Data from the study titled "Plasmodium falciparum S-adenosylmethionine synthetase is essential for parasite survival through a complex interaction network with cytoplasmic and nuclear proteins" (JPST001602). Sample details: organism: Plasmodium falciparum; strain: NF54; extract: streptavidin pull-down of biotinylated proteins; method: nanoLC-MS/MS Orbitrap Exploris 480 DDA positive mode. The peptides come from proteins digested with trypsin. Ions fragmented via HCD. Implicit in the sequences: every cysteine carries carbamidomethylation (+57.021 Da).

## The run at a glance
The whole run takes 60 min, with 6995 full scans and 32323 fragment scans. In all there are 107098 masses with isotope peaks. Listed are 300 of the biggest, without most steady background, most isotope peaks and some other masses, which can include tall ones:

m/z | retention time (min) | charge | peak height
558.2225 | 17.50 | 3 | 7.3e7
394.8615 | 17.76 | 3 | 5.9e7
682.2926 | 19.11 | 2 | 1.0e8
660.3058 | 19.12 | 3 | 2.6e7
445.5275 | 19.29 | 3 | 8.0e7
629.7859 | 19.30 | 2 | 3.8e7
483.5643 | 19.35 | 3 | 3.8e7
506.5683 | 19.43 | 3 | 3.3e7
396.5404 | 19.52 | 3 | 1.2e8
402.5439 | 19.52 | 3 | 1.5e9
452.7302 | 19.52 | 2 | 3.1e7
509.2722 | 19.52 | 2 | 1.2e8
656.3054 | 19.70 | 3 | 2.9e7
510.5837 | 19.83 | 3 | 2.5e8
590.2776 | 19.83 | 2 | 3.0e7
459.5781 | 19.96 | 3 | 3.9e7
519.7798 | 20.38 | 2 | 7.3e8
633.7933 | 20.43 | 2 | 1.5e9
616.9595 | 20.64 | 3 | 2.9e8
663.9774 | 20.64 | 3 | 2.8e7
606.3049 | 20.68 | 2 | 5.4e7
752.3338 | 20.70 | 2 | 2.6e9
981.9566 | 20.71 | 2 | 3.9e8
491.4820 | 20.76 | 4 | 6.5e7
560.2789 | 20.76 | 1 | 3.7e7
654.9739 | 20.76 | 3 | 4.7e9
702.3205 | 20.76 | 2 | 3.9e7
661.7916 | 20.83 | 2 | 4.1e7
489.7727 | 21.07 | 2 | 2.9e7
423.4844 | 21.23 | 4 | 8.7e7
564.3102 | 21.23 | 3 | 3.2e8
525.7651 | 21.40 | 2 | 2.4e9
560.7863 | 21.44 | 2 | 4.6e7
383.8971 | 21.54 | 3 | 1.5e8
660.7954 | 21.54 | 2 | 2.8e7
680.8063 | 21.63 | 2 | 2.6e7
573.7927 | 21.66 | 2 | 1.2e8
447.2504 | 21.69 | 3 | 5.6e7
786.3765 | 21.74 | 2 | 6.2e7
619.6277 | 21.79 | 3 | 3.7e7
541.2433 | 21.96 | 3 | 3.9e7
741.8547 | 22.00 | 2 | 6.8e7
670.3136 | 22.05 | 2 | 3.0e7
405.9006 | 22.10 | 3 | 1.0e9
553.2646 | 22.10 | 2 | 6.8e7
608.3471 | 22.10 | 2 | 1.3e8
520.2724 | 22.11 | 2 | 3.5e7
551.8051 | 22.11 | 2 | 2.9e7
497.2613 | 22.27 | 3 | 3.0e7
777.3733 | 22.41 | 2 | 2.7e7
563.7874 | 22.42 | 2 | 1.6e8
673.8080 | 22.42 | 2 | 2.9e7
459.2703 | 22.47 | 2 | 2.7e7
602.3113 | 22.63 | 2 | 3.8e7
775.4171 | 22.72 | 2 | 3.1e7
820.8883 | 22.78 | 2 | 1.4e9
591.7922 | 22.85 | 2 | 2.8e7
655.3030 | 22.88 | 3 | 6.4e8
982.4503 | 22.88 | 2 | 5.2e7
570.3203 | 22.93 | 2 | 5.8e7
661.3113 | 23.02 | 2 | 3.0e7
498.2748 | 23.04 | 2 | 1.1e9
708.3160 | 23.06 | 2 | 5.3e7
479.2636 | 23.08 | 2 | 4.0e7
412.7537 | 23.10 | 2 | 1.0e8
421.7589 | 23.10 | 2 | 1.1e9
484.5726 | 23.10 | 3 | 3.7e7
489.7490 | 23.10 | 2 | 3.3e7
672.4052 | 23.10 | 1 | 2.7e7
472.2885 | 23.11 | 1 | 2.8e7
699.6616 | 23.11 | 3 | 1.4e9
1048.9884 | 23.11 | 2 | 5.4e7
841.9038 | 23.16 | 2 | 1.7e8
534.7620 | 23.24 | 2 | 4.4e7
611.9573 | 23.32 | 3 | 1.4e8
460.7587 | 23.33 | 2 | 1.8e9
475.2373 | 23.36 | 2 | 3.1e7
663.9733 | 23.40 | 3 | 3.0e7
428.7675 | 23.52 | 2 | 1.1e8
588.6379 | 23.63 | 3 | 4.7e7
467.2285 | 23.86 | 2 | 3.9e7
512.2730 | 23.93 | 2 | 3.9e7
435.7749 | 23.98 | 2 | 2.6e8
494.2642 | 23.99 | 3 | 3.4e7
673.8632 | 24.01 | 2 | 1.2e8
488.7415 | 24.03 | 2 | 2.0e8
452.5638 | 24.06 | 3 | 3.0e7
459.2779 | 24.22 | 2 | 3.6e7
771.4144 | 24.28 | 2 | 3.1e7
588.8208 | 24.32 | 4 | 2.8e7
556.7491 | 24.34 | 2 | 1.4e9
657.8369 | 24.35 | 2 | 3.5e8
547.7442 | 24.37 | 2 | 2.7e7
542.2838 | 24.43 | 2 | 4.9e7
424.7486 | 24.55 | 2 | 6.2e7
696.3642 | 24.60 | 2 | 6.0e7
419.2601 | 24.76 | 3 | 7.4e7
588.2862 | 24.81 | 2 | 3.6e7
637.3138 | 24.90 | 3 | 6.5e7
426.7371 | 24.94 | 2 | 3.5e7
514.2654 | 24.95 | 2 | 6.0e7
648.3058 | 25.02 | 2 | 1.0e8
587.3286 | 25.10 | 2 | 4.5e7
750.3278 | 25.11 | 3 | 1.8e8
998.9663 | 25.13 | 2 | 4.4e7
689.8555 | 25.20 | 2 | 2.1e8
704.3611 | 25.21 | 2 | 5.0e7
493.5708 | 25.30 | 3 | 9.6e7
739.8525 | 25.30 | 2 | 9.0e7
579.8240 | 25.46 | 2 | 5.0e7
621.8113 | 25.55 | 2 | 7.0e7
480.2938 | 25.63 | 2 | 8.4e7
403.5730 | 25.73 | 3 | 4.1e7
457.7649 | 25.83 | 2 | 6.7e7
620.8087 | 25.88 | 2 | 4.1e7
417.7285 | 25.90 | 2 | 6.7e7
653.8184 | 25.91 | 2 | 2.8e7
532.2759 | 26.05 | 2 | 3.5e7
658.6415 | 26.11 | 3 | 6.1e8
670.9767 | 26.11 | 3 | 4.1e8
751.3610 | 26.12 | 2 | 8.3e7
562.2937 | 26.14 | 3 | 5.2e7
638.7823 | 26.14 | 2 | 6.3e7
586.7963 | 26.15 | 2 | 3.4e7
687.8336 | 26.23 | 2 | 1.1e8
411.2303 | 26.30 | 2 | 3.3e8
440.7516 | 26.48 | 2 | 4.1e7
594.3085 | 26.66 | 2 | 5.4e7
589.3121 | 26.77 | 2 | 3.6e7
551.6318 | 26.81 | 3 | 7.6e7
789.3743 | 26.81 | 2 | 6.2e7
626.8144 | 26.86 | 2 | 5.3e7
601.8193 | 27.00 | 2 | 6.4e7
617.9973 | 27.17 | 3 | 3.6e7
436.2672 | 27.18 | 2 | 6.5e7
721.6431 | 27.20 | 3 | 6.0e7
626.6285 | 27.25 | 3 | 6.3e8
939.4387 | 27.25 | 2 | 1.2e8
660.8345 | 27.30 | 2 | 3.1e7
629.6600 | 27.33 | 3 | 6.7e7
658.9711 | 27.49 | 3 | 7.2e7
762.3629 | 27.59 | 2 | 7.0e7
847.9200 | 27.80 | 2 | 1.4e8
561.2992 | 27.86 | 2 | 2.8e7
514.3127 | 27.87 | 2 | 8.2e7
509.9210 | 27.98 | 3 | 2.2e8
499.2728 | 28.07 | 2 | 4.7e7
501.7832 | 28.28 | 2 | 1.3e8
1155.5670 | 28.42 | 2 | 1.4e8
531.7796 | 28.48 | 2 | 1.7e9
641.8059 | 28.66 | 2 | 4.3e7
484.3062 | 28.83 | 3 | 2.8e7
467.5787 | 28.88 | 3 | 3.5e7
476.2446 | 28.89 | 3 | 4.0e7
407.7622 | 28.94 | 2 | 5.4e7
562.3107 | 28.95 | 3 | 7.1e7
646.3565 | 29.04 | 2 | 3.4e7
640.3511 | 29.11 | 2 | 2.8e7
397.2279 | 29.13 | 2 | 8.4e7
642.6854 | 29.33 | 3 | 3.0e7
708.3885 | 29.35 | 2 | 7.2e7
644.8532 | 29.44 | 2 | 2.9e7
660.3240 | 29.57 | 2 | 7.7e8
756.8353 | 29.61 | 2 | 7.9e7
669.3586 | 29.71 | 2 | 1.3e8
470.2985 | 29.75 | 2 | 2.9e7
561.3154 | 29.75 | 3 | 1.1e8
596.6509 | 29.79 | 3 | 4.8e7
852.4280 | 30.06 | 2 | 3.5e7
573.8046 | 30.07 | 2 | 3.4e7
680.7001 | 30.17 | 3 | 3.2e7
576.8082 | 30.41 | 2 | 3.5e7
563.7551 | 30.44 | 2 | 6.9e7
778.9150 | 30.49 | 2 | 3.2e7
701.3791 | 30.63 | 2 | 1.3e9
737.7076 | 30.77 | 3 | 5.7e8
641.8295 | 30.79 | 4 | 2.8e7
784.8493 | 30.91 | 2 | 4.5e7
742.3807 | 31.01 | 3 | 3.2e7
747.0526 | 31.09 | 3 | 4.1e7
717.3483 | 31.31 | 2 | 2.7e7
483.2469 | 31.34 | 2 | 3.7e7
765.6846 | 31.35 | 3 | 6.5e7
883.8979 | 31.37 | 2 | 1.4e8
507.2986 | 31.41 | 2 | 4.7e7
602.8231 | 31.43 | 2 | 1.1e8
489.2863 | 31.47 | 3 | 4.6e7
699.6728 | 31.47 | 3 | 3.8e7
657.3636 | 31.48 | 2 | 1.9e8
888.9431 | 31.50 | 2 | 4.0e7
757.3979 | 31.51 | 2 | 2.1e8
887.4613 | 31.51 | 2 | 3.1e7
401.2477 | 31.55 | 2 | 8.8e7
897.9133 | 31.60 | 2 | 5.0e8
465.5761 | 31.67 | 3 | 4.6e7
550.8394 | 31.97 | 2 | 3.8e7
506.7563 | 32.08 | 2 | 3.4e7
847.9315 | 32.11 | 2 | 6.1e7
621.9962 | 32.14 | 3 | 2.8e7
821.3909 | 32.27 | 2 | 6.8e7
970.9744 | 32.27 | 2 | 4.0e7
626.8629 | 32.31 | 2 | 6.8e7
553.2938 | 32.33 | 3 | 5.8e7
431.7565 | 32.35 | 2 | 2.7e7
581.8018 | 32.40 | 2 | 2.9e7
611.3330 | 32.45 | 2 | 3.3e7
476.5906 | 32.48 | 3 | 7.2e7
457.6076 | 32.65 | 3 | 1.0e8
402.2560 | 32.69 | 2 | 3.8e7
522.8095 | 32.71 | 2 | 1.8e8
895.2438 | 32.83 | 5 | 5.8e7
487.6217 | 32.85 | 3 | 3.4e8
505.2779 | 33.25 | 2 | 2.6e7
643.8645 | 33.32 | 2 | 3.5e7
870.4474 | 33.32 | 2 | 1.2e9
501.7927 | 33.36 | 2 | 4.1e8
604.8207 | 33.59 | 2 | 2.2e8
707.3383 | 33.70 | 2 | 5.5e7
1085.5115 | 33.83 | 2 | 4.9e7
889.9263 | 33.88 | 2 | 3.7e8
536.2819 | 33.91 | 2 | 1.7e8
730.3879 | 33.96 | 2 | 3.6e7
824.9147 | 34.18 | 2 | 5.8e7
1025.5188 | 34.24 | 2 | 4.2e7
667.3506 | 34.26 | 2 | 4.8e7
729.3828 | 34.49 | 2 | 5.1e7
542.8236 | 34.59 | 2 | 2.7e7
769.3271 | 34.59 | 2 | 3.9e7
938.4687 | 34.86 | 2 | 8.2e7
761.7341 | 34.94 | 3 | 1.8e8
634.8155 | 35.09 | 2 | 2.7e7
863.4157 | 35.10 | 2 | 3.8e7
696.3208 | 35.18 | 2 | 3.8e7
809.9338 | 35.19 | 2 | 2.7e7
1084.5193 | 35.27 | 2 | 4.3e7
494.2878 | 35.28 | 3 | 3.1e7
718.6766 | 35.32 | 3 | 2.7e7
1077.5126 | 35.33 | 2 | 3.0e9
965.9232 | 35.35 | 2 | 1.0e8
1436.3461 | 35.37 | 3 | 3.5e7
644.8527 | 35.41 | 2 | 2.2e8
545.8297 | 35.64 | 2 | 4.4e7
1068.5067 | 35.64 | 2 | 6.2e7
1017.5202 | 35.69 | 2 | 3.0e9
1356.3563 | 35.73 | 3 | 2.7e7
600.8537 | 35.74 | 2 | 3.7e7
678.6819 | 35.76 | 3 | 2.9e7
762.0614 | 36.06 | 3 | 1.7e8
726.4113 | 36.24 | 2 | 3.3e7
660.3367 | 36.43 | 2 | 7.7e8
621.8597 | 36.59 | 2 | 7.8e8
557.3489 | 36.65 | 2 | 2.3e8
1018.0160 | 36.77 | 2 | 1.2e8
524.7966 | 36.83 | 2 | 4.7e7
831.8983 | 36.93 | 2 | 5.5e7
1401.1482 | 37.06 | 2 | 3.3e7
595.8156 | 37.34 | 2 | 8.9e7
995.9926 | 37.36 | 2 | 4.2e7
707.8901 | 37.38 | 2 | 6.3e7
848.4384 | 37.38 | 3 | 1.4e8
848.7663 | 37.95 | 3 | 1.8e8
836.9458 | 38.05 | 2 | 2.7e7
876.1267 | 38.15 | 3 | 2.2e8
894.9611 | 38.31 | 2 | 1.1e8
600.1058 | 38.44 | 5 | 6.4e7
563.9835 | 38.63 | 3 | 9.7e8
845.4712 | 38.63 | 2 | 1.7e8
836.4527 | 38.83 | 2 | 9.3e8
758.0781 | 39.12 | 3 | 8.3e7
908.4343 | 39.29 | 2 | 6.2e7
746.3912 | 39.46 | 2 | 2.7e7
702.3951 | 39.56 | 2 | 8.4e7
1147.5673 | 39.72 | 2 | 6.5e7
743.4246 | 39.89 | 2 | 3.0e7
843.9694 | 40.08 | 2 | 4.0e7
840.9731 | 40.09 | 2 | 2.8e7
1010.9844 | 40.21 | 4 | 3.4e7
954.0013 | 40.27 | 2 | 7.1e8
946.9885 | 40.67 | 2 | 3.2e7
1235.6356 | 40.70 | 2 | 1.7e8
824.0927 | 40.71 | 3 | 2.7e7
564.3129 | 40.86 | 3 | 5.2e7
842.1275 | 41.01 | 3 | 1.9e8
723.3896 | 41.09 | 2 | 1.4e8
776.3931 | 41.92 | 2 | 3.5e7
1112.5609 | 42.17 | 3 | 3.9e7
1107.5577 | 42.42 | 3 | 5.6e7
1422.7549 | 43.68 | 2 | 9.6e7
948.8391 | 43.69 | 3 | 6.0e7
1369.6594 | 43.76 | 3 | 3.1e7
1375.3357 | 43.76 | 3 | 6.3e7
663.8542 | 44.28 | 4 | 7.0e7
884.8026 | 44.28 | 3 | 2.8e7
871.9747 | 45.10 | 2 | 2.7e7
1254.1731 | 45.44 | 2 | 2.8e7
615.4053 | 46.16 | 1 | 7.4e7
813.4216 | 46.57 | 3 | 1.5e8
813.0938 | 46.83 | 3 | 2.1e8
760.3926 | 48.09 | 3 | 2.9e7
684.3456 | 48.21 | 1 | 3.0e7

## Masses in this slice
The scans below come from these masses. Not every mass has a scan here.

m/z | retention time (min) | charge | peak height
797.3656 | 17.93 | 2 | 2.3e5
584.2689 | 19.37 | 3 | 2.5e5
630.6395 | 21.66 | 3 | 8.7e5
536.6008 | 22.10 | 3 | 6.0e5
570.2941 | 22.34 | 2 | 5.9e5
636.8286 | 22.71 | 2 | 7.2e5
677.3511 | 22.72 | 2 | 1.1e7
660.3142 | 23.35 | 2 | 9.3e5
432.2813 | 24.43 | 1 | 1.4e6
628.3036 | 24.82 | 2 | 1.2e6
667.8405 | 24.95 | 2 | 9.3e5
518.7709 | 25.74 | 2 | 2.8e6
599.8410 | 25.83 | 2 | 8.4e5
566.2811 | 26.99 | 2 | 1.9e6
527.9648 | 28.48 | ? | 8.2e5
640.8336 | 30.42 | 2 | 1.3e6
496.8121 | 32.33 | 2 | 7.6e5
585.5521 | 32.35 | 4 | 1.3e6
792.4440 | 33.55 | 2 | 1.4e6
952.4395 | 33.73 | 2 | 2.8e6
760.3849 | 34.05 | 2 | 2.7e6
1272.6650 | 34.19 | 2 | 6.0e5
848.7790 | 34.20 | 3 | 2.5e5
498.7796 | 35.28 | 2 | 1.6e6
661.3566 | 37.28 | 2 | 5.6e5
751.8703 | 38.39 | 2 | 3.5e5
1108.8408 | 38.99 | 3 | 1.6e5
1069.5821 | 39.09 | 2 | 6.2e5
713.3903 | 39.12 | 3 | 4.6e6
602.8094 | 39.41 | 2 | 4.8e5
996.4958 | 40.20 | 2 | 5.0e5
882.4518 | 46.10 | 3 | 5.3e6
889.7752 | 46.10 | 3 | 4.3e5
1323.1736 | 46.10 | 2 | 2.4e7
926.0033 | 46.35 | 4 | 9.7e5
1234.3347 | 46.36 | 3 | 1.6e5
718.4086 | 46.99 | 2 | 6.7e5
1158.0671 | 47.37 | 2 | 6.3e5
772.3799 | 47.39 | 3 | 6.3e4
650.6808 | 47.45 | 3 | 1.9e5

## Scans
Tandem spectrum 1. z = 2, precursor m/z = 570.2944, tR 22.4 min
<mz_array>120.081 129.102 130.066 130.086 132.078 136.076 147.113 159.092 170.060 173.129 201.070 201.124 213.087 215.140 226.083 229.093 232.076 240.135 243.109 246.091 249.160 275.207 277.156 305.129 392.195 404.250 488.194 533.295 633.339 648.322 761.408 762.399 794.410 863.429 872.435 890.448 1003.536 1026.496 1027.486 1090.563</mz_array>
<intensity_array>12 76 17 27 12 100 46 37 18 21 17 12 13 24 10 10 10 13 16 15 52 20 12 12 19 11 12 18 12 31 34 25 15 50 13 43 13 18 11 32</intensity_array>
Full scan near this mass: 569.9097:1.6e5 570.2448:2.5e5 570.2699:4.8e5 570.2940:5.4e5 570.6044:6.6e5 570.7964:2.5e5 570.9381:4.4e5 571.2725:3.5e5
Call: IYTEQINMK [99%]
Annotated peaks:
- Y immonium, 136.076
- y1-18, 129.102
- a2, 249.160
- y7, 863.429
- y1, 147.113
- y1-17, 130.086
- y3, 392.195
- y8, 1026.496
- b2, 277.156
- y5, 633.339
Likely interfering peptide: MNNQMSIELDEEKK, 3+, precursor 570.27. Ions: b2 246.091, y2 275.207, y3 404.250, b4 488.194, y4 533.295, y5 648.322, y6 761.408, y7 890.448, y8 1003.536, y9 1090.563

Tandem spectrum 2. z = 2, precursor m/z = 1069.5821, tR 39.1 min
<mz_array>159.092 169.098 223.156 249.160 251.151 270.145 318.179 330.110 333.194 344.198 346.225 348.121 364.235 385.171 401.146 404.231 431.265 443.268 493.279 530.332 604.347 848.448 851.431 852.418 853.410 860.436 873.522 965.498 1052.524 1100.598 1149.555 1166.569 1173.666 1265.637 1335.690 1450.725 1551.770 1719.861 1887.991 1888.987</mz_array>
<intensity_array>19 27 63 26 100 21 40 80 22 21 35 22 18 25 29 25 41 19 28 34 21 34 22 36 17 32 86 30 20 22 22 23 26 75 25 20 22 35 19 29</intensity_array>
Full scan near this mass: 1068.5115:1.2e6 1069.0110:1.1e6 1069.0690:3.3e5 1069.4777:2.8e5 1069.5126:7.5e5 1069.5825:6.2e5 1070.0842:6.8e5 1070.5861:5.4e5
Call: HLLETEELSNVPFVVLGNK [99%]
Annotated peaks:
- b2, 251.151
- y8, 873.522
- b11, 1265.637
- a2, 223.156
- y4, 431.265
- y3, 318.179
- b7, 852.418
- b3-18, 346.225
- y5, 530.332
- b8, 965.498
- y17 iso1, 1888.987
- b4, 493.279
- y11, 1173.666
- b10, 1166.569
- b10-17, 1149.555
- internal-VPF, 344.198
- b9, 1052.524
- internal-VPFV, 443.268
- y17, 1887.991
- b3, 364.235

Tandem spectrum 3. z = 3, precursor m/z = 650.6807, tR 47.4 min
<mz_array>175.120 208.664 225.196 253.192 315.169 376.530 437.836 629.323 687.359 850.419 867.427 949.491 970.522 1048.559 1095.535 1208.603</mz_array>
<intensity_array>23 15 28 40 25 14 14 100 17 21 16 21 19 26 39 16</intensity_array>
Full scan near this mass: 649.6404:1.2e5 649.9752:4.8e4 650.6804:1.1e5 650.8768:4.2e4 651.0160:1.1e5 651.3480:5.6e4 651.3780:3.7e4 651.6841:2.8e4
Call: KDTFDFLIDLIPLEDR [90%]
Annotated peaks:
- y5, 629.323
- b9, 1095.535
- y5^2+, 315.169
- y1, 175.120
- y8, 970.522
- b7, 867.427
- b10, 1208.603

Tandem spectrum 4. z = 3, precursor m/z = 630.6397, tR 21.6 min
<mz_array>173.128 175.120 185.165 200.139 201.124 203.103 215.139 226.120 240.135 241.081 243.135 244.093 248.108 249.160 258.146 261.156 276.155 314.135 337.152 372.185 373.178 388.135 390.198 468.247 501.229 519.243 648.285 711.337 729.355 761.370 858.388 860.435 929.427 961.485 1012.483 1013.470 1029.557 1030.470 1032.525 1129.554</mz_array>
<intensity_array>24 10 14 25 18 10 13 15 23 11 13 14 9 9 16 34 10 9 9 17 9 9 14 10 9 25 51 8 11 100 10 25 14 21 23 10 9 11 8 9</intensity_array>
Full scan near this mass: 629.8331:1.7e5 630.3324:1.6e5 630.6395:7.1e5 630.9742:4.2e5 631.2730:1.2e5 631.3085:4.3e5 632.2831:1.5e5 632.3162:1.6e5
Call: EKDINEEATVIEEENK [99%]
Annotated peaks:
- y6, 761.370
- y5, 648.285
- y2, 261.156
- y4, 519.243
- y7, 860.435
- internal-TV-28, 173.128
- b2-18, 240.135
- y8, 961.485
- internal-TV, 201.124
- y3-18, 372.185
- b2, 258.146
- y3, 390.198
- b8, 929.427
- internal-NE, 244.093
- internal-IE-28, 215.139
- internal-IE, 243.135
- b9, 1030.470
- b7, 858.388
- b4-18, 468.247
- internal-EEE, 388.135
- b3, 373.178
- b10, 1129.554
- y4-18, 501.229
- b6-18, 711.337
- y9, 1032.525

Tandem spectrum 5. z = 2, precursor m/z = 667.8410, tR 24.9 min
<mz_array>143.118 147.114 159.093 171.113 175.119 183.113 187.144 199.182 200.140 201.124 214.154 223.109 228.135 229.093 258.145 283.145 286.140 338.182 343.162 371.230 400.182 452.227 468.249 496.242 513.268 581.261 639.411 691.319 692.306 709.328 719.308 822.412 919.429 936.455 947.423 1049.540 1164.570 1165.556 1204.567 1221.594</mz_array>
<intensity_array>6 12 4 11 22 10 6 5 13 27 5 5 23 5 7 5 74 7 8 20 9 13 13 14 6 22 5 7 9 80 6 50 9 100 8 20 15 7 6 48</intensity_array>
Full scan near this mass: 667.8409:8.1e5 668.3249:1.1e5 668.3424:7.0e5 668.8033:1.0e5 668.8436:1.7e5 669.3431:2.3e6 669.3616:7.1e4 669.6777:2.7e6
Call: IGDINIQENYR [99%]
Annotated peaks:
- y7, 936.455
- y5, 709.328
- b3, 286.140
- y6, 822.412
- y10, 1221.594
- internal-IN, 228.135
- y1, 175.119
- y8, 1049.540
- y9, 1164.570
- b5-17, 496.242
- y3, 452.227
- internal-IN-28, 200.140
- b2, 171.113
- internal-GDIN, 400.182
- y5-17, 692.306
- y7-17, 919.429
- internal-DIN, 343.162
- y2, 338.182
- y5-18, 691.319
- a3, 258.145
- y10-17, 1204.567
- a2, 143.118
- b5, 513.268

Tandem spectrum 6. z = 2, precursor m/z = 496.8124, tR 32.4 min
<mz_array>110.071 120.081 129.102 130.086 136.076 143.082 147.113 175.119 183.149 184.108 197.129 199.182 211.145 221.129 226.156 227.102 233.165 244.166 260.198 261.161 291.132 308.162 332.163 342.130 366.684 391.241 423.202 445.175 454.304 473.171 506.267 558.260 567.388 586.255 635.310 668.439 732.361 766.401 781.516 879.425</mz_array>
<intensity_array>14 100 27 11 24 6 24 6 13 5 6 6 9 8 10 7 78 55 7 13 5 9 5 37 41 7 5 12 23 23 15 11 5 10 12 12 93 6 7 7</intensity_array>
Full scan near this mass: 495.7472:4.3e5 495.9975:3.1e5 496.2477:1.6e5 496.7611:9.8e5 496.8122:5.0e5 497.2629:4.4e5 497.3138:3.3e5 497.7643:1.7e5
Call: NPLTIPIPK [99%]
Annotated peaks:
- y2, 244.166
- y1-18, 129.102
- y1, 147.113
- y4, 454.304
- y6, 668.439
- y1-17, 130.086
- y2-18, 226.156
- b3-17, 308.162
- y7, 781.516
- a2, 184.108
- y5, 567.388

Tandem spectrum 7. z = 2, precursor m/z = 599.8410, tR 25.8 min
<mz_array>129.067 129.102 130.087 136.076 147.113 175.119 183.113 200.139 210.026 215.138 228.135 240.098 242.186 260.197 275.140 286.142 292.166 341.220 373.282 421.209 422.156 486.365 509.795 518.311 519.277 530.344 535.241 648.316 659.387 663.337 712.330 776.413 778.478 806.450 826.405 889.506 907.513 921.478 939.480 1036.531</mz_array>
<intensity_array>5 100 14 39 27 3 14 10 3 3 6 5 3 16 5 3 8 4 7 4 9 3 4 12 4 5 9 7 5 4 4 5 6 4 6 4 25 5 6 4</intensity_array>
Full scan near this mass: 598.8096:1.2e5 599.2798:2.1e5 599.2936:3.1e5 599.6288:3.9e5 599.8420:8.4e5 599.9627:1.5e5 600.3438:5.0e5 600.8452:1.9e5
Call: YKEEYLIIK [99%]
Annotated peaks:
- y1-18, 129.102
- Y immonium, 136.076
- y1, 147.113
- y7, 907.513
- y2, 260.197
- y1-17, 130.087
- y8^2+, 518.311
- internal-EEYL, 535.241
- internal-EEY, 422.156
- b2, 292.166
- y3, 373.282
- y6, 778.478
- b7, 939.480
- b6, 826.405
- b7-18, 921.478
- b2-17, 275.140
- y7-18, 889.506
- y8-17^2+, 509.795
- b3, 421.209
- y2-18, 242.186
- y4, 486.365

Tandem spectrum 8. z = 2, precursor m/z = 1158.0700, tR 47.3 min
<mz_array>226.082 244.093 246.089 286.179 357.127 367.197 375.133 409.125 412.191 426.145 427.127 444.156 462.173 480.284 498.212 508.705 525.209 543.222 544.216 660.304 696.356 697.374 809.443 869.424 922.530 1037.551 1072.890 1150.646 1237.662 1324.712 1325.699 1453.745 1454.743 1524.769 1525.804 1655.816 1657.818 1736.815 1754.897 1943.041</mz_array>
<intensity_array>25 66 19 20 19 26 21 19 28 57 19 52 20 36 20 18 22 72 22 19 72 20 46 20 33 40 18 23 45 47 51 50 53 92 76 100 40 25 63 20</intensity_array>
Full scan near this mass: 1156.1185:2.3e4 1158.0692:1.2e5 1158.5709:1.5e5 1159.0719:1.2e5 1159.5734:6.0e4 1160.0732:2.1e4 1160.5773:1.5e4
Call: ENMSVVMAESSIDLLSELGYK [99%]
Annotated peaks:
- y15, 1655.816
- y14, 1524.769
- y6, 696.356
- b5-18, 543.222
- b2, 244.093
- y16, 1754.897
- y13 iso1, 1454.743
- b4-18, 444.156
- y13, 1453.745
- y12, 1324.712
- y7, 809.443
- y11, 1237.662
- y9, 1037.551
- y4, 480.284
- y8, 922.530
- y3, 367.197
- b2-18, 226.082
- y10, 1150.646
- b5-17, 544.216
- b3, 375.133
- internal-SVV, 286.179
- b4, 462.173
- y16-17^2+, 869.424
- b6, 660.304
- b3-18, 357.127
- internal-NM, 246.089

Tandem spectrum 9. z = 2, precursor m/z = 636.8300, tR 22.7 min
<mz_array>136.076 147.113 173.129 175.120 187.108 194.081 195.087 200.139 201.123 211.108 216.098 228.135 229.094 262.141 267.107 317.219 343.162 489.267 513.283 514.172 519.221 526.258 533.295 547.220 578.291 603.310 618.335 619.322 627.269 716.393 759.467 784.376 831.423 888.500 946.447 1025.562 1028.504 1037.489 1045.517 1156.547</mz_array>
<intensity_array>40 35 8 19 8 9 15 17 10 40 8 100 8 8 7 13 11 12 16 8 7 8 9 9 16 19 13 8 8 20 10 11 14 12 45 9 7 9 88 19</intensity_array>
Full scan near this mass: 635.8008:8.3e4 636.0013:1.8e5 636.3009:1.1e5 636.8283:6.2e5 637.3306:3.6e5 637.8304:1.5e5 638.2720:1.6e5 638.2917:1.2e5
Call: VQVDDINNIDK [99%]
Annotated peaks:
- b2, 228.135
- y9, 1045.517
- y8, 946.447
- b2-17, 211.108
- y1, 147.113
- y6, 716.393
- y5, 603.310
- y10-17, 1156.547
- a2, 200.139
- y10-18^2+, 578.291
- y7, 831.423
- y4, 489.267
- internal-QVD, 343.162
- b7, 784.376
- y2, 262.141
- internal-NN, 229.094
Likely interfering peptide: SCHELITDGLK, 2+, precursor 636.82. Ions: y3 317.219, b4 514.172, y5 533.295, y7 759.467, y8 888.500, y9 1025.562

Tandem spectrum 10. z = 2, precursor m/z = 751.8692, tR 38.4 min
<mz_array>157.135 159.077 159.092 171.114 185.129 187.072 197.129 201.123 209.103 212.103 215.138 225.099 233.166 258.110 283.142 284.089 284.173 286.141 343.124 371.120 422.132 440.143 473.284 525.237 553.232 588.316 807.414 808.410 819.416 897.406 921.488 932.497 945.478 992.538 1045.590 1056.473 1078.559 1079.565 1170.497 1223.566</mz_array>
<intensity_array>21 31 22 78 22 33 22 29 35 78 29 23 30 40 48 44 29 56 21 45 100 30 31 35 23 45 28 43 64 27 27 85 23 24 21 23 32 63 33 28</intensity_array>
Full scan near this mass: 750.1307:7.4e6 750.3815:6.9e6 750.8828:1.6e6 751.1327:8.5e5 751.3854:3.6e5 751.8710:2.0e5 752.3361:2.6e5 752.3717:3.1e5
Call: [Gln->pyro-Glu]-QGDSSIIMQNWIK [90%]
Annotated peaks:
- y7, 932.497
- y6, 819.416
- b4, 371.120
- b3, 284.089
- b5-18, 440.143
- b6-18, 553.232
- W immonium, 159.092
- y8, 1045.590
- a4, 343.124

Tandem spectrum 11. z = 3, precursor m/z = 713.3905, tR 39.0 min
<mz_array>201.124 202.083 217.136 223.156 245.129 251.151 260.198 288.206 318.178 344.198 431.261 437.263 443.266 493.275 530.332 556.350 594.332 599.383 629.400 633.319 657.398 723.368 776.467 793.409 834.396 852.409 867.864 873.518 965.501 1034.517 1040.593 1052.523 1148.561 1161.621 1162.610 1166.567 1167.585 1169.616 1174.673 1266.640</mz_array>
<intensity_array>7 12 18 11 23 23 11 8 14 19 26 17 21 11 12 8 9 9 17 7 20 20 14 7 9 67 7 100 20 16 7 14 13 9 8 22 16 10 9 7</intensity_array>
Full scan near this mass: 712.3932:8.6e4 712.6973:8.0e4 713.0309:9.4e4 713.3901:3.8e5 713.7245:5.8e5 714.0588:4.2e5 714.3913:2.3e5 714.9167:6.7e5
Same neutral mass as scan 2, at another charge and at about the same time. The peaks in common include that scan's b7, b8, b9, b10, y3, y4, y5 and y8.
Call: HLLETEELSNVPFVVLGNK [99%]
Annotated peaks:
- y8, 873.518
- b7, 852.409
- y4, 431.261
- internal-PF, 245.129
- b2, 251.151
- b10, 1166.567
- internal-VPFV, 443.266
- b6, 723.368
- b8, 965.501
- internal-VPF, 344.198
- internal-PF-28, 217.136
- y8^2+, 437.263
- y6, 629.400
- b9-18, 1034.517
- y3, 318.178
- y7, 776.467
- b9, 1052.523
- b10-18, 1148.561
- internal-SN, 202.083
- y5, 530.332
- a2, 223.156
- b4, 493.275
- b5, 594.332
- b7-18, 834.396
- internal-PFVVL, 556.350
- b11^2+, 633.319
- internal-LS, 201.124

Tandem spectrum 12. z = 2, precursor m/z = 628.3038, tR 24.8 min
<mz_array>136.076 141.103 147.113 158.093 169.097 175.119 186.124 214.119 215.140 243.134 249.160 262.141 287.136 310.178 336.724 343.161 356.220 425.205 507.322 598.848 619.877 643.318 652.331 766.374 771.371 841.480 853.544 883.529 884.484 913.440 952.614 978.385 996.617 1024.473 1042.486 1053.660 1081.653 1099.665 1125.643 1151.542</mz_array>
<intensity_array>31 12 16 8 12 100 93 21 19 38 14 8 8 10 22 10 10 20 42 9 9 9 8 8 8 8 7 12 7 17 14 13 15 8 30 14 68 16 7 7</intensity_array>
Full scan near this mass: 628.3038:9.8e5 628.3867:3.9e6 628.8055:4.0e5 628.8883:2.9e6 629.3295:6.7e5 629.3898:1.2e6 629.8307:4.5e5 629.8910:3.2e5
Call: NVEFNNIYDK [99%]
Annotated peaks:
- a2, 186.124
- Y immonium, 136.076
- y8, 1042.486
- b2, 214.119
- y3, 425.205
- y7, 913.440
- y1, 147.113
- b3, 343.161
- y5, 652.331
- y2, 262.141
- y6, 766.374
- y8-18, 1024.473

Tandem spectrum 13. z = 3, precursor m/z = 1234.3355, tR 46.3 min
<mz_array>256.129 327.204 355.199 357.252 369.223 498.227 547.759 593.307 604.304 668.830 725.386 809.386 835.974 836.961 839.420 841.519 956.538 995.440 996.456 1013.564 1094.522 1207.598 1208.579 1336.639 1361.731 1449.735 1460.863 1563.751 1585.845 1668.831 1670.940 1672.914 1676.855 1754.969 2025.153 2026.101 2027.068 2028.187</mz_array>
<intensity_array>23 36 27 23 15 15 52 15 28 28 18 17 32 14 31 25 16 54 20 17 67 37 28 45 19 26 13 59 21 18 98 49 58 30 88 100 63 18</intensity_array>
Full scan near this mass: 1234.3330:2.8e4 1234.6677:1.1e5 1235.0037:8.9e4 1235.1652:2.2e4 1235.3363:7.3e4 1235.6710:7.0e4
Call: HLDNLSEADVLELNIPTGVPLVYELDENLKPIK [90%]
Annotated peaks:
- y14, 1670.940
- y18, 2025.153
- b10, 1094.522
- b14, 1563.751
- b15, 1676.855
- b9, 995.440
- b10^2+, 547.759
- b12, 1336.639
- b11, 1207.598
- y14^2+, 835.974
- b11^2+, 604.304
- b12^2+, 668.830
- internal-PTGV, 355.199
- b13, 1449.735
- y7, 841.519
- internal-PTG, 256.129
- y3, 357.252
- y11, 1361.731
- b7, 809.386
- y8, 956.538
- b5, 593.307
- b9^2+, 498.227

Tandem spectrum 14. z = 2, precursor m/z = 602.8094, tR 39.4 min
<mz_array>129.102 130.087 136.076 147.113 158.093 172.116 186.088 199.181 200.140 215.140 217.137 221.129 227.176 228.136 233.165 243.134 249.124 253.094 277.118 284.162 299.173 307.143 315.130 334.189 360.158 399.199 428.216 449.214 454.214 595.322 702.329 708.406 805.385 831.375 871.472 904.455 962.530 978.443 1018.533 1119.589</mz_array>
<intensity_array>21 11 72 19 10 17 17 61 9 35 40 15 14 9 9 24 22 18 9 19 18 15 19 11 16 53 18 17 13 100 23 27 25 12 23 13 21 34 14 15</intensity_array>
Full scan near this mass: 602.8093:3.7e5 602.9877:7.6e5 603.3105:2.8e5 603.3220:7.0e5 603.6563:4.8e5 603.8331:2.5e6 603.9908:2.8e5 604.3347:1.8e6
Call: LIFETFFCK [99%]
Annotated peaks:
- a2, 199.181
- y7, 978.443
- y5, 702.329
- y1-18, 129.102
- y1, 147.113
- y2, 307.143
- b2, 227.176
- y3, 454.214
- y6, 831.375
- y1-17, 130.087
Likely interfering peptide: IENALFTFYLPVHDK, 3+, precursor 602.99. Ions: b2 243.134, y3 399.199, b4 428.216, y5 595.322, y6 708.406, y7 871.472, y8 1018.533, y9 1119.589

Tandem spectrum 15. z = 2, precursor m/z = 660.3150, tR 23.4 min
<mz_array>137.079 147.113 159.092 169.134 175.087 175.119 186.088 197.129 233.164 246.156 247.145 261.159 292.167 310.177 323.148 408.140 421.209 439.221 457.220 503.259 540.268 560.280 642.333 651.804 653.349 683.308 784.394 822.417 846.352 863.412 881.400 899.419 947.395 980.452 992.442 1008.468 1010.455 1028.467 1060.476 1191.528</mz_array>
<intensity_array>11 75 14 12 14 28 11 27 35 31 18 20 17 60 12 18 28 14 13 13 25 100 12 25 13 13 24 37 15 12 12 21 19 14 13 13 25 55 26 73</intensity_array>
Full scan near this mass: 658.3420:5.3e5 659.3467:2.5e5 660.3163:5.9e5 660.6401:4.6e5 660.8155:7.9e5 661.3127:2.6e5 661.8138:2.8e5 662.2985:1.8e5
Call: KYEDMLTEYK [99%]
Annotated peaks:
- y1, 147.113
- y9, 1191.528
- y2, 310.177
- y8, 1028.467
- b3, 421.209
- b8, 1010.455
- prec-17^2+, 651.804
- y4, 540.268
- y6, 784.394
- y7, 899.419
- internal-YED, 408.140
- b2, 292.167
- y3, 439.221
- y5, 653.349
- b8-18, 992.442
- b7, 881.400

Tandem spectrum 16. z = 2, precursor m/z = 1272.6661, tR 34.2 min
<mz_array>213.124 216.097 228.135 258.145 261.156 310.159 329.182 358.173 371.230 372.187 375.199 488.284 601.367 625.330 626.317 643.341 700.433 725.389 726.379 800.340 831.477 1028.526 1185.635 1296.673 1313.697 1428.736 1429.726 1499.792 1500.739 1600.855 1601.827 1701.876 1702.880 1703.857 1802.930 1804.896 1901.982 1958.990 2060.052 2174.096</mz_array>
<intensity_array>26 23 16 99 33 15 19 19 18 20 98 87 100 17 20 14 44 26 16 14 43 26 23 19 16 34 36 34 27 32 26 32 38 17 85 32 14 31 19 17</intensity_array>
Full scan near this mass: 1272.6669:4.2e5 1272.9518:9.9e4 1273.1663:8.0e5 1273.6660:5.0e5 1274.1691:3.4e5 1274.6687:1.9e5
Call: SAVINTGVTTTADQK[Biotin]MVIINNK [90%]
Annotated peaks:
- y5, 601.367
- b3, 258.145
- y3, 375.199
- y4, 488.284
- y14, 1802.930
- y6, 700.433
- y7, 831.477
- y13 iso1, 1702.880
- y10, 1428.736
- y2, 261.156
- y13, 1701.876
- y16, 1958.990
- b8-17, 725.389
- b11-17, 1028.526
- internal-NT, 216.097
- internal-NTGV, 372.187
- b7-17, 626.317
- y3-17, 358.173
- internal-INT, 329.182
- y9-17, 1296.673
- y17, 2060.052
- b4, 371.230
- b7-18, 625.330
- y18, 2174.096
- internal-IN, 228.135
- y9, 1313.697
- b7, 643.341
- y15, 1901.982

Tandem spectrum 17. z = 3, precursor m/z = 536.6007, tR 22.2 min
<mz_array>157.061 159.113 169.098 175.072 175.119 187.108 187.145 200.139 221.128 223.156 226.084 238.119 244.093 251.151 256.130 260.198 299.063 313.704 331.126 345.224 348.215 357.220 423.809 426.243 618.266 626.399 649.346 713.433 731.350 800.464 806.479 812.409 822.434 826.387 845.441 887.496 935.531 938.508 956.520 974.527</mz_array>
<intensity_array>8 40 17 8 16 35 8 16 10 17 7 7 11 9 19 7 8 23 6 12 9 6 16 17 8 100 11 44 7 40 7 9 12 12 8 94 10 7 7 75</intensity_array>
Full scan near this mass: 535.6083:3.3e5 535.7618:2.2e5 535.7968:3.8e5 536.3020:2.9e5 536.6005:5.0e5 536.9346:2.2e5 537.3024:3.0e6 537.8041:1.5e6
Call: IDDHHILCSDGVVK [60%]; other [40%]
Annotated peaks:
- b5, 618.266
- b6, 731.350

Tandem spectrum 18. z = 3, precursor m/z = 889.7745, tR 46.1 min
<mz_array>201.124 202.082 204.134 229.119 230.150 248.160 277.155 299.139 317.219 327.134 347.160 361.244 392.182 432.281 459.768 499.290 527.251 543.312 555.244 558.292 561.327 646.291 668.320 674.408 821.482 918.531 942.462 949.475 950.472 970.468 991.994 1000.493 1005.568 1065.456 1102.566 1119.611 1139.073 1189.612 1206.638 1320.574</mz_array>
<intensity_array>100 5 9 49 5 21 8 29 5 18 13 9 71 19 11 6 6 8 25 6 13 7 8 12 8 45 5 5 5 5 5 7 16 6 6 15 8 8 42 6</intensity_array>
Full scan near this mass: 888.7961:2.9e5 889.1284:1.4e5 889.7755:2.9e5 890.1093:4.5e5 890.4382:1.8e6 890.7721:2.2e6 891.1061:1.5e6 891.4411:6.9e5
Call: DIYYITGESINAVSNSPFLEALTK plus a sodium ion in place of a proton (+21.982 Da), site not determined [90%]
Annotated peaks:
- a2, 201.124
- b3, 392.182
- b2, 229.119
- y8, 918.531
- y11, 1206.638
- internal-YY-28, 299.139
- b4, 555.244
- y2, 248.160
- y4, 432.281
- internal-YY, 327.134
- y9, 1005.568
- y10, 1119.611
- y5, 561.327
- y6, 674.408
- y8^2+, 459.768
- y3, 361.244
- y11-17, 1189.612
- internal-IY, 277.155
- y5-18, 543.312
- y7, 821.482
- y19^2+, 1000.493
- a4, 527.251
- internal-PFLEA, 558.292
- y10-17, 1102.566
- y19-17^2+, 991.994
- internal-SN, 202.082
- y2-18, 230.150

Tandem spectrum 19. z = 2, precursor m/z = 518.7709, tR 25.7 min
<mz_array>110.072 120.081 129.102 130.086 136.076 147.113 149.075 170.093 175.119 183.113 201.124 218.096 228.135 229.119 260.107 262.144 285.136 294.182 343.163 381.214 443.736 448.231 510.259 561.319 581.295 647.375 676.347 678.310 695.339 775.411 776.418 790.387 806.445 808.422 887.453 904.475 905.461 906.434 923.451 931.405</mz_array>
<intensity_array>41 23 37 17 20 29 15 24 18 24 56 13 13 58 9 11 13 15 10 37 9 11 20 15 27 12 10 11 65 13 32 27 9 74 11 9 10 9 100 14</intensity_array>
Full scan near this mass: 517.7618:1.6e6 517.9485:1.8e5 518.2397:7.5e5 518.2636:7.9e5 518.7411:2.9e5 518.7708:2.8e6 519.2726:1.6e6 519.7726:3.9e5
Call: IDINAESFK [99%]
Annotated peaks:
- y8, 923.451
- y7, 808.422
- y6, 695.339
- b2, 229.119
- a2, 201.124
- y1-18, 129.102
- y3, 381.214
- y1, 147.113
- y5, 581.295
- F immonium, 120.081
- y4, 510.259
- y1-17, 130.086
- y2, 294.182
- internal-IN, 228.135
- y6-17, 678.310
- internal-DIN, 343.163

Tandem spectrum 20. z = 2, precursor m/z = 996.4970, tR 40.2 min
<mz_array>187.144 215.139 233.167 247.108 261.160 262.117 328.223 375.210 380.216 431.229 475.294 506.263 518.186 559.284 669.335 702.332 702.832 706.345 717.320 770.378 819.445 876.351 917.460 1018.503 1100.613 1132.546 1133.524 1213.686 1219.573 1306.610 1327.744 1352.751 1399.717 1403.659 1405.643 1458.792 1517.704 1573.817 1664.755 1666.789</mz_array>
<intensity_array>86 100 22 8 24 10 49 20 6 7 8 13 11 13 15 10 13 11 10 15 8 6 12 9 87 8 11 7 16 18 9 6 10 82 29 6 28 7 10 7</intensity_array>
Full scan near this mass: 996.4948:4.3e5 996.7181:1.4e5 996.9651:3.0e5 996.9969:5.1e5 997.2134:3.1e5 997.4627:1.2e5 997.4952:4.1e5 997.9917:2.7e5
Call: TILFNPSSNTFTYMLDK [99%]
Annotated peaks:
- b2, 215.139
- a2, 187.144
- y12, 1403.659
- b3, 328.223
- y13, 1517.704
- internal-LF, 261.160
- internal-LF-28, 233.167
- y11, 1306.610
- y10, 1219.573
- y6, 770.378
- y5, 669.335
- y4, 506.263
- y12^2+ iso1, 702.832
- y7, 917.460
- y14, 1664.755
- y12^2+, 702.332
- y8, 1018.503
- y9, 1132.546
- b4, 475.294

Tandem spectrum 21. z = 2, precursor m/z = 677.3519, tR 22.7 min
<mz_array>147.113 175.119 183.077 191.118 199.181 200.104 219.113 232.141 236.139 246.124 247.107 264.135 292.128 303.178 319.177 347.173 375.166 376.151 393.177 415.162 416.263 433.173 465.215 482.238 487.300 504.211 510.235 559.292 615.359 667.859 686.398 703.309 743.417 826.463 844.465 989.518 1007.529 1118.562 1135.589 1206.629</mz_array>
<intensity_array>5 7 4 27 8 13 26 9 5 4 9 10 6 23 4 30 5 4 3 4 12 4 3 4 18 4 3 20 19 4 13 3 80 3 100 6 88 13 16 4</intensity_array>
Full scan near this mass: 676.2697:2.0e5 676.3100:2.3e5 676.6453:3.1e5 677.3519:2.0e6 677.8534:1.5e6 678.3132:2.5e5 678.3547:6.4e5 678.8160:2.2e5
Call: FAQYTGAQAIAGR [99%]
Annotated peaks:
- y9, 844.465
- y10, 1007.529
- y8, 743.417
- b3, 347.173
- a2, 191.118
- b2, 219.113
- y3, 303.178
- y11-18^2+, 559.292
- y6, 615.359
- y5, 487.300
- y11, 1135.589
- y7, 686.398
- internal-AQ, 200.104
- y11-17, 1118.562
- y4, 416.263
- internal-QY-28, 264.135
- y2, 232.141
- y1, 175.119
- internal-QY, 292.128
- y10-18, 989.518
- internal-QYT-18, 375.166
- y12, 1206.629
- a4, 482.238
- a3, 319.177
- b4, 510.235
- y9-18, 826.463
- internal-QYT, 393.177

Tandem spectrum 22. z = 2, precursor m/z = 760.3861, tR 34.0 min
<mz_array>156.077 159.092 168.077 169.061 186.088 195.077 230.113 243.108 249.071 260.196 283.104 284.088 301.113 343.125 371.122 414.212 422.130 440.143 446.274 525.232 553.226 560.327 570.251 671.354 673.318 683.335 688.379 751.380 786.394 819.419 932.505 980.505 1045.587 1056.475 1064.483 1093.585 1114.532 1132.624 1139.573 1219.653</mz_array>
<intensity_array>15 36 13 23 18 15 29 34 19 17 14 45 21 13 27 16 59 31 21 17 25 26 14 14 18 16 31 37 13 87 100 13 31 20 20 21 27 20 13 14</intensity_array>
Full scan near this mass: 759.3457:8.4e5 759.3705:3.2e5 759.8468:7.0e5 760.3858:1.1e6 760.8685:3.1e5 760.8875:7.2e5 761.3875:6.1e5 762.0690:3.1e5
Against scan 10, the neutral mass is about 17.03 Da heavier. Shared peaks include scan 10's y6, y7 and y8.
Call: QGDSSIIMQNWIK [99%]
Annotated peaks:
- y7, 932.505
- y6, 819.419
- b3-17, 284.088
- prec-18^2+, 751.380
- W immonium, 159.092
- internal-QN, 243.108
- y5, 688.379
- y8, 1045.587
- b4-17, 371.122
- y4, 560.327
- b2-17, 169.061
- y3, 446.274
- b3, 301.113
- b10-18, 1056.475
- y9, 1132.624
- b2, 186.088
- y2, 260.196
- b7-18, 683.335
- internal-NWI, 414.212
- y10, 1219.653
- y5-17, 671.354
- b6-18, 570.251
- b3-18, 283.104
- b2-18, 168.077

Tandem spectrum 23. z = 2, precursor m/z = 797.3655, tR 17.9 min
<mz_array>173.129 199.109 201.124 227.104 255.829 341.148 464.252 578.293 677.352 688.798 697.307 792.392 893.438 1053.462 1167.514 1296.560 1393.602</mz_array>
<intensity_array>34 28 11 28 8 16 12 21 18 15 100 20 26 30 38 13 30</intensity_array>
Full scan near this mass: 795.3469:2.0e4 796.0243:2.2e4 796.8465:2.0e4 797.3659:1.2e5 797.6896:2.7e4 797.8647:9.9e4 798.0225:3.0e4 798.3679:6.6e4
Call: SIPENCTDVNTSTR [99%]
Annotated peaks:
- y12^2+, 697.307
- y10, 1167.514
- a2, 173.129
- y9, 1053.462
- y12, 1393.602
- internal-PE-28, 199.109
- internal-PE, 227.104
- y8, 893.438
- y5, 578.293
- y7, 792.392
- y6, 677.352
- internal-PEN, 341.148
- y12-17^2+, 688.798
- y11, 1296.560
- y4, 464.252
- b2, 201.124

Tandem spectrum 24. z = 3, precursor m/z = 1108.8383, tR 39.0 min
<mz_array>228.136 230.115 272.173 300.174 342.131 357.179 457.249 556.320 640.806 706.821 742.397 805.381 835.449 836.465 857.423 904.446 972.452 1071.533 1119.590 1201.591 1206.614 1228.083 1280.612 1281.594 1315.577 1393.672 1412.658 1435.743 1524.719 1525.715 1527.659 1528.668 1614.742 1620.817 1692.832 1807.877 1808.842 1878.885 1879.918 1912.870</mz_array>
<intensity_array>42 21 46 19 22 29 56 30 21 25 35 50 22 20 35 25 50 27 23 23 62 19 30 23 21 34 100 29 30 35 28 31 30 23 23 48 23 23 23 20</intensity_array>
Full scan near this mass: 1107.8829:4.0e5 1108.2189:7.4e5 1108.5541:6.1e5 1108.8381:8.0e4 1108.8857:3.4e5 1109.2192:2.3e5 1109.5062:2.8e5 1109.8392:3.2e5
Call: VQEIPHEGAFGDIMWSDPDEVDDWVANPR [99%]
Annotated peaks:
- y12, 1412.658
- y4, 457.249
- y8, 972.452
- y2, 272.173
- b2, 228.136
- y7, 857.423
- b14 iso1, 1525.715
- y6, 742.397
- b13, 1393.672
- y13 iso1, 1528.668
- y5, 556.320
- b12, 1280.612
- b14, 1524.719
- b3, 357.179
- y13, 1527.659
- y9, 1071.533
- y12^2+, 706.821
- internal-PDE, 342.131
- y11, 1315.577
- b12^2+, 640.806
- b17, 1912.870

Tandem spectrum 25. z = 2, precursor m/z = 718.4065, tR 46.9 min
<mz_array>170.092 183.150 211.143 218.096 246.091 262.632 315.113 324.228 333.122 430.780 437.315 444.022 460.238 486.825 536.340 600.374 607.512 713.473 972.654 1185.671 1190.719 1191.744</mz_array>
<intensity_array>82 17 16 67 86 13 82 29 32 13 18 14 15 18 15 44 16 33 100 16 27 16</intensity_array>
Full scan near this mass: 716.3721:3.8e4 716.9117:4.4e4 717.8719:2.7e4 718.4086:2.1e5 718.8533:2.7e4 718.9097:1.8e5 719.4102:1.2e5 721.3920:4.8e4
Call: NMSMPIIIYLIK [90%]
Annotated peaks:
- y8, 972.654
- b2, 246.091
- b3-18, 315.113
- a2, 218.096
- internal-PIIIY, 600.374
- b3, 333.122
- internal-PII, 324.228
- y10, 1190.719
- y8^2+, 486.825
- internal-PIII, 437.315
- internal-PI-28, 183.150
- internal-PI, 211.143
- y4, 536.340

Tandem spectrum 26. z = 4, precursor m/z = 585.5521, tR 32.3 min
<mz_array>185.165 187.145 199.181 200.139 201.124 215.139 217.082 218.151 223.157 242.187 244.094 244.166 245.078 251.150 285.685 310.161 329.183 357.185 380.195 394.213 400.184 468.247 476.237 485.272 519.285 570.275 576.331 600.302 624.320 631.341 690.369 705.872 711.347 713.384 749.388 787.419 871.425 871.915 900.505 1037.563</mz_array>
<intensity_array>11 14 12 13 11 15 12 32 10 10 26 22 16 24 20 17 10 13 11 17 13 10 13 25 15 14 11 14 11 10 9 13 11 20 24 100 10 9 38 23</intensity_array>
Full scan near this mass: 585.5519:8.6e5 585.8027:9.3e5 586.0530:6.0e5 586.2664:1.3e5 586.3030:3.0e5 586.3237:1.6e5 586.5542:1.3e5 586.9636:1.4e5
Call: LKNEIDESMEIHLPTIEEAK [99%]
Annotated peaks:
- y7, 787.419
- y8, 900.505
- y2, 218.151
- internal-NE, 244.094
- b4, 485.272
- y13^2+, 749.388
- internal-IH, 251.150
- y9, 1037.563
- b6, 713.384
- y7^2+, 394.213
- internal-DE, 245.078
- y9^2+, 519.285
- internal-TI, 215.139
- internal-PTIEE, 570.275
- internal-TI-28, 187.145
- y4, 476.237
- y2-18, 200.139
- y12^2+, 705.872
- internal-ES, 217.082
- internal-EIH, 380.195
- y2-17, 201.124
- b12-18^2+, 711.347
- y15^2+, 871.425
- b4-17, 468.247
- internal-IH-28, 223.157
- y3-18, 329.183
- y11-18^2+, 631.341
- b2, 242.187
- y6, 690.369

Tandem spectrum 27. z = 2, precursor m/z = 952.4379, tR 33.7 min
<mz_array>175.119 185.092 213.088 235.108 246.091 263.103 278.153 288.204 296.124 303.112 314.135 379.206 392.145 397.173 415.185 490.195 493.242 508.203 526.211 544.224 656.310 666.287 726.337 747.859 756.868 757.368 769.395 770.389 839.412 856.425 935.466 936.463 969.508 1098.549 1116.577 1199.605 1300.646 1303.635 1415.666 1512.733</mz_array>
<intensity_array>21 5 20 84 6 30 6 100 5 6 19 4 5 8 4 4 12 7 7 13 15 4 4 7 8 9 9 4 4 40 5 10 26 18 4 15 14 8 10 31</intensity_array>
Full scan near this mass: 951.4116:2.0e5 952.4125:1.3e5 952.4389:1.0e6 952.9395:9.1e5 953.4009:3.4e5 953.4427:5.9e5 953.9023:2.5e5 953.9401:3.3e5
Call: DFEPDTTEISLYNTMK [99%]
Annotated peaks:
- a2, 235.108
- y7, 856.425
- y13, 1512.733
- b2, 263.103
- y8, 969.508
- internal-PD, 213.088
- internal-PDT, 314.135
- y9, 1098.549
- y10, 1199.605
- y5, 656.310
- y11, 1300.646
- internal-PDTTE, 544.224
- y4, 493.242
- y12, 1415.666
- y13^2+ iso1, 757.368
- y6, 769.395
- y13^2+, 756.868
- y13-18^2+, 747.859
- y2, 278.153
- internal-PD-28, 185.092
- b3, 392.145
- internal-PDT-18, 296.124
- internal-PDTT, 415.185
- y7-17, 839.412
- y3, 379.206

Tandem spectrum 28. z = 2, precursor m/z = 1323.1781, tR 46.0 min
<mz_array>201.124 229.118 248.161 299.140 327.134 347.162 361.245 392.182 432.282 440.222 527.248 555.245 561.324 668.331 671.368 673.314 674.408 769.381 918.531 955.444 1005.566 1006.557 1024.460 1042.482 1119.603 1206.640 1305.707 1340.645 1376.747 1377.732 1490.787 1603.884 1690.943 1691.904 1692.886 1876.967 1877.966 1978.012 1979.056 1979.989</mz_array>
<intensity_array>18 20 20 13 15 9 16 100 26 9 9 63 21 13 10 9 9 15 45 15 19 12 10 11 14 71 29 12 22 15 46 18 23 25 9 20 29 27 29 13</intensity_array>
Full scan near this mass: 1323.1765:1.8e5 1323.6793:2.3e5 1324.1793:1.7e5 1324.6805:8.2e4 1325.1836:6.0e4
Relative to scan 18, the neutral mass is about 21.96 Da lighter. Shared peaks include that scan's y3, y4, y5, y6, y8, y9, y10 and y11.
Call: DIYYITGESINAVSNSPFLEALTK [99%]
Annotated peaks:
- b3, 392.182
- y11, 1206.640
- b4, 555.245
- y14, 1490.787
- y8, 918.531
- y12, 1305.707
- y18 iso1, 1877.966
- y19, 1978.012
- y4, 432.282
- y13, 1376.747
- y5, 561.324
- b2, 229.118
- y2, 248.161
- y18, 1876.967
- y9, 1005.566
- y15, 1603.884
- a2, 201.124
- y3, 361.245
- b8, 955.444
- internal-YY, 327.134
- b6, 769.381
- y10, 1119.603
- internal-YY-28, 299.140
- b5, 668.331
- b12, 1340.645
- b9, 1042.482
- b9-18, 1024.460
- y6, 674.408
- a4, 527.248
- internal-IYY, 440.222

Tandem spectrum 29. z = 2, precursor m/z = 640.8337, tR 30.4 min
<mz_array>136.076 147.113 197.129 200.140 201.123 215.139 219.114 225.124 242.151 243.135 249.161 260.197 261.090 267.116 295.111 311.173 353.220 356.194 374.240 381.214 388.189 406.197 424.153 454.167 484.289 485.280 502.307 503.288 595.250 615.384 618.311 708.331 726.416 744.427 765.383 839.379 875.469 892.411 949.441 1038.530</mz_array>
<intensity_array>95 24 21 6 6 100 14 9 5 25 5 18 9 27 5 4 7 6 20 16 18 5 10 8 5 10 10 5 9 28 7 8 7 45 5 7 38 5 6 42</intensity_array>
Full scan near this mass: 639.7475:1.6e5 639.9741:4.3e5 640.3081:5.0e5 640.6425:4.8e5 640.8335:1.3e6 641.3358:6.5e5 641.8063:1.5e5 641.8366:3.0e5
Call: EIYMELQNIK [99%]
Annotated peaks:
- a2, 215.139
- Y immonium, 136.076
- y6, 744.427
- y8, 1038.530
- y7, 875.469
- y5, 615.384
- internal-YM-28, 267.116
- b2, 243.135
- y1, 147.113
- y3, 374.240
- y2, 260.197
- b3-18, 388.189
- internal-YME, 424.153
- internal-ME, 261.090
- b2-18, 225.124
- y6-18, 726.416
- internal-LQN, 356.194
- y4-18, 484.289
- internal-YM, 295.111
- internal-LQ, 242.151
- b3, 406.197
Likely interfering peptide: IDNDHLMISNFDENIK, 3+, precursor 639.97. Ions: b5 595.250, y5 618.311, b6 708.331, y6 765.383, b7 839.379

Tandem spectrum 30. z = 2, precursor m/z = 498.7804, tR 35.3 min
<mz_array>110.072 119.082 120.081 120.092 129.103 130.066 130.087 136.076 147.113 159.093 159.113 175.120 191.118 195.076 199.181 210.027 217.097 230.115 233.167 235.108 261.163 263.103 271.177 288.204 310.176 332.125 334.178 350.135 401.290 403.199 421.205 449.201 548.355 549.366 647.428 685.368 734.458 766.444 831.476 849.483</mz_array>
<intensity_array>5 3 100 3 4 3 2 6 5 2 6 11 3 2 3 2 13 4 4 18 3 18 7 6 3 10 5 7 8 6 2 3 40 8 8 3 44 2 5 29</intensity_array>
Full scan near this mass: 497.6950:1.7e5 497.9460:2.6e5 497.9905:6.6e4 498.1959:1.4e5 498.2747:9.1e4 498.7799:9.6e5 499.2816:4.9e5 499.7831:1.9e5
Call: FDSVFILR [99%]
Annotated peaks:
- F immonium, 120.081
- y6, 734.458
- y4, 548.355
- y7, 849.483
- a2, 235.108
- b2, 263.103
- y1, 175.120
- b3-18, 332.125
- y3, 401.290
- y5, 647.428
- b3, 350.135
- y2-17, 271.177
- y2, 288.204
- y7-18, 831.476
- internal-SVF, 334.178
- b4, 449.201

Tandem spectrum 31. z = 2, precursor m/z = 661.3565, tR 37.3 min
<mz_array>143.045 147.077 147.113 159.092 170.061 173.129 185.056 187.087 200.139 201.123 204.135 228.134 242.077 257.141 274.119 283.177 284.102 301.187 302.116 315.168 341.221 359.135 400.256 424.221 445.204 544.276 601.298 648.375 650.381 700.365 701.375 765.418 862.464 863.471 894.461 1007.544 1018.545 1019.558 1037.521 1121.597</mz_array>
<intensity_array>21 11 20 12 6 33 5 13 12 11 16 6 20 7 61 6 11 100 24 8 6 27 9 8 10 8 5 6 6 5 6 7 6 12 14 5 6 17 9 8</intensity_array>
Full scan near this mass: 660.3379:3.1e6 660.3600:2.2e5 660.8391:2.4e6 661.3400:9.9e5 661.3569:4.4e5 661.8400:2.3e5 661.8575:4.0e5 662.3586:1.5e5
Call: SLNIEDLINYK [99%]
Annotated peaks:
- a2, 173.129
- y1, 147.113
- y7, 894.461
- b2, 201.123
- y3, 424.221
- y9, 1121.597
- b3, 315.168
- y6, 765.418
- internal-LNI, 341.221
- y8, 1007.544
Likely interfering peptide: DWGVDVFTVPGK, 2+, precursor 660.34. Ions: y2 204.135, y3 301.187, b2 302.116, b3 359.135, y4 400.256, y6 648.375

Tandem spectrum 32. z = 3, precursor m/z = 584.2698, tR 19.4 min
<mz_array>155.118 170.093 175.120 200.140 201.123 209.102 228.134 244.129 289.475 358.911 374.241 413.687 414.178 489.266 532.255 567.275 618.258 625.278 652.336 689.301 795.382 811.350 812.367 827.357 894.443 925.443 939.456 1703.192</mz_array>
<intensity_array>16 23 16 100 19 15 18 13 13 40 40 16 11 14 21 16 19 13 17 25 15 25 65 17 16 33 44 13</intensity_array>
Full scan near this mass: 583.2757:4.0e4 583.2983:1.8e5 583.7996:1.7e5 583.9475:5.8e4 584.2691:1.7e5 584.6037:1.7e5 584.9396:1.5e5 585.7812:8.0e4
Call: KNMEDAHICYN[Deamidated]NLK [95%]
Annotated peaks:
- y6, 812.367
- y3, 374.241
- y7, 925.443
- b6, 689.301
- b5, 618.258
- y5, 652.336
- y9^2+, 567.275
- b7^2+, 413.687
- y4, 489.266

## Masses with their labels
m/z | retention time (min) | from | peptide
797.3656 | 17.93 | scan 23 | SIPENCTDVNTSTR
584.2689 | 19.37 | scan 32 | KNMEDAHICYN[Deamidated]NLK
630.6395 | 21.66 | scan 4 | EKDINEEATVIEEENK
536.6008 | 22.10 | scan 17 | IDDHHILCSDGVVK (uncertain)
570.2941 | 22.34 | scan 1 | IYTEQINMK
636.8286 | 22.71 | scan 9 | VQVDDINNIDK
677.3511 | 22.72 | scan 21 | FAQYTGAQAIAGR
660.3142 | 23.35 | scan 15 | KYEDMLTEYK
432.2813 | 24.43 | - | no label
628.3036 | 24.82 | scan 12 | NVEFNNIYDK
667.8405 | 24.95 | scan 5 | IGDINIQENYR
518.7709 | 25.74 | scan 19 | IDINAESFK
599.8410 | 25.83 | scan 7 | YKEEYLIIK
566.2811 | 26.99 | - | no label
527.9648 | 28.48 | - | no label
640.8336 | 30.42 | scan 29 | EIYMELQNIK
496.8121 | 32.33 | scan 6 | NPLTIPIPK
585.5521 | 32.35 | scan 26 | LKNEIDESMEIHLPTIEEAK
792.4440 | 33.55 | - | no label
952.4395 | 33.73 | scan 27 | DFEPDTTEISLYNTMK
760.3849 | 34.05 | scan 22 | QGDSSIIMQNWIK
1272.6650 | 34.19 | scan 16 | SAVINTGVTTTADQK[Biotin]MVIINNK
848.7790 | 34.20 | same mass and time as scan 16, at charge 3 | SAVINTGVTTTADQK[Biotin]MVIINNK
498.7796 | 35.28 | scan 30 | FDSVFILR
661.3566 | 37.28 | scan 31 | SLNIEDLINYK
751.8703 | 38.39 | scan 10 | [Gln->pyro-Glu]-QGDSSIIMQNWIK
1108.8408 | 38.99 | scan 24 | VQEIPHEGAFGDIMWSDPDEVDDWVANPR
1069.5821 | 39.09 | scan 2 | HLLETEELSNVPFVVLGNK
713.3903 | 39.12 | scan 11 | HLLETEELSNVPFVVLGNK
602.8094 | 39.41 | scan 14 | LIFETFFCK
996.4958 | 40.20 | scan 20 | TILFNPSSNTFTYMLDK
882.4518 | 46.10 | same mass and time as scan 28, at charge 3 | DIYYITGESINAVSNSPFLEALTK
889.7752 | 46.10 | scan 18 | DIYYITGESINAVSNSPFLEALTK with a sodium ion in place of a proton (+21.982 Da); the site is not settled
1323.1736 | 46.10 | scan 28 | DIYYITGESINAVSNSPFLEALTK
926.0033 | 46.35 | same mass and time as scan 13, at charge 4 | HLDNLSEADVLELNIPTGVPLVYELDENLKPIK
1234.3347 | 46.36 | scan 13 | HLDNLSEADVLELNIPTGVPLVYELDENLKPIK
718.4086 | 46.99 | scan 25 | NMSMPIIIYLIK
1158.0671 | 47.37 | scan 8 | ENMSVVMAESSIDLLSELGYK
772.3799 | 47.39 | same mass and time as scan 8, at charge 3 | ENMSVVMAESSIDLLSELGYK
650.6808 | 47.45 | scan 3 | KDTFDFLIDLIPLEDR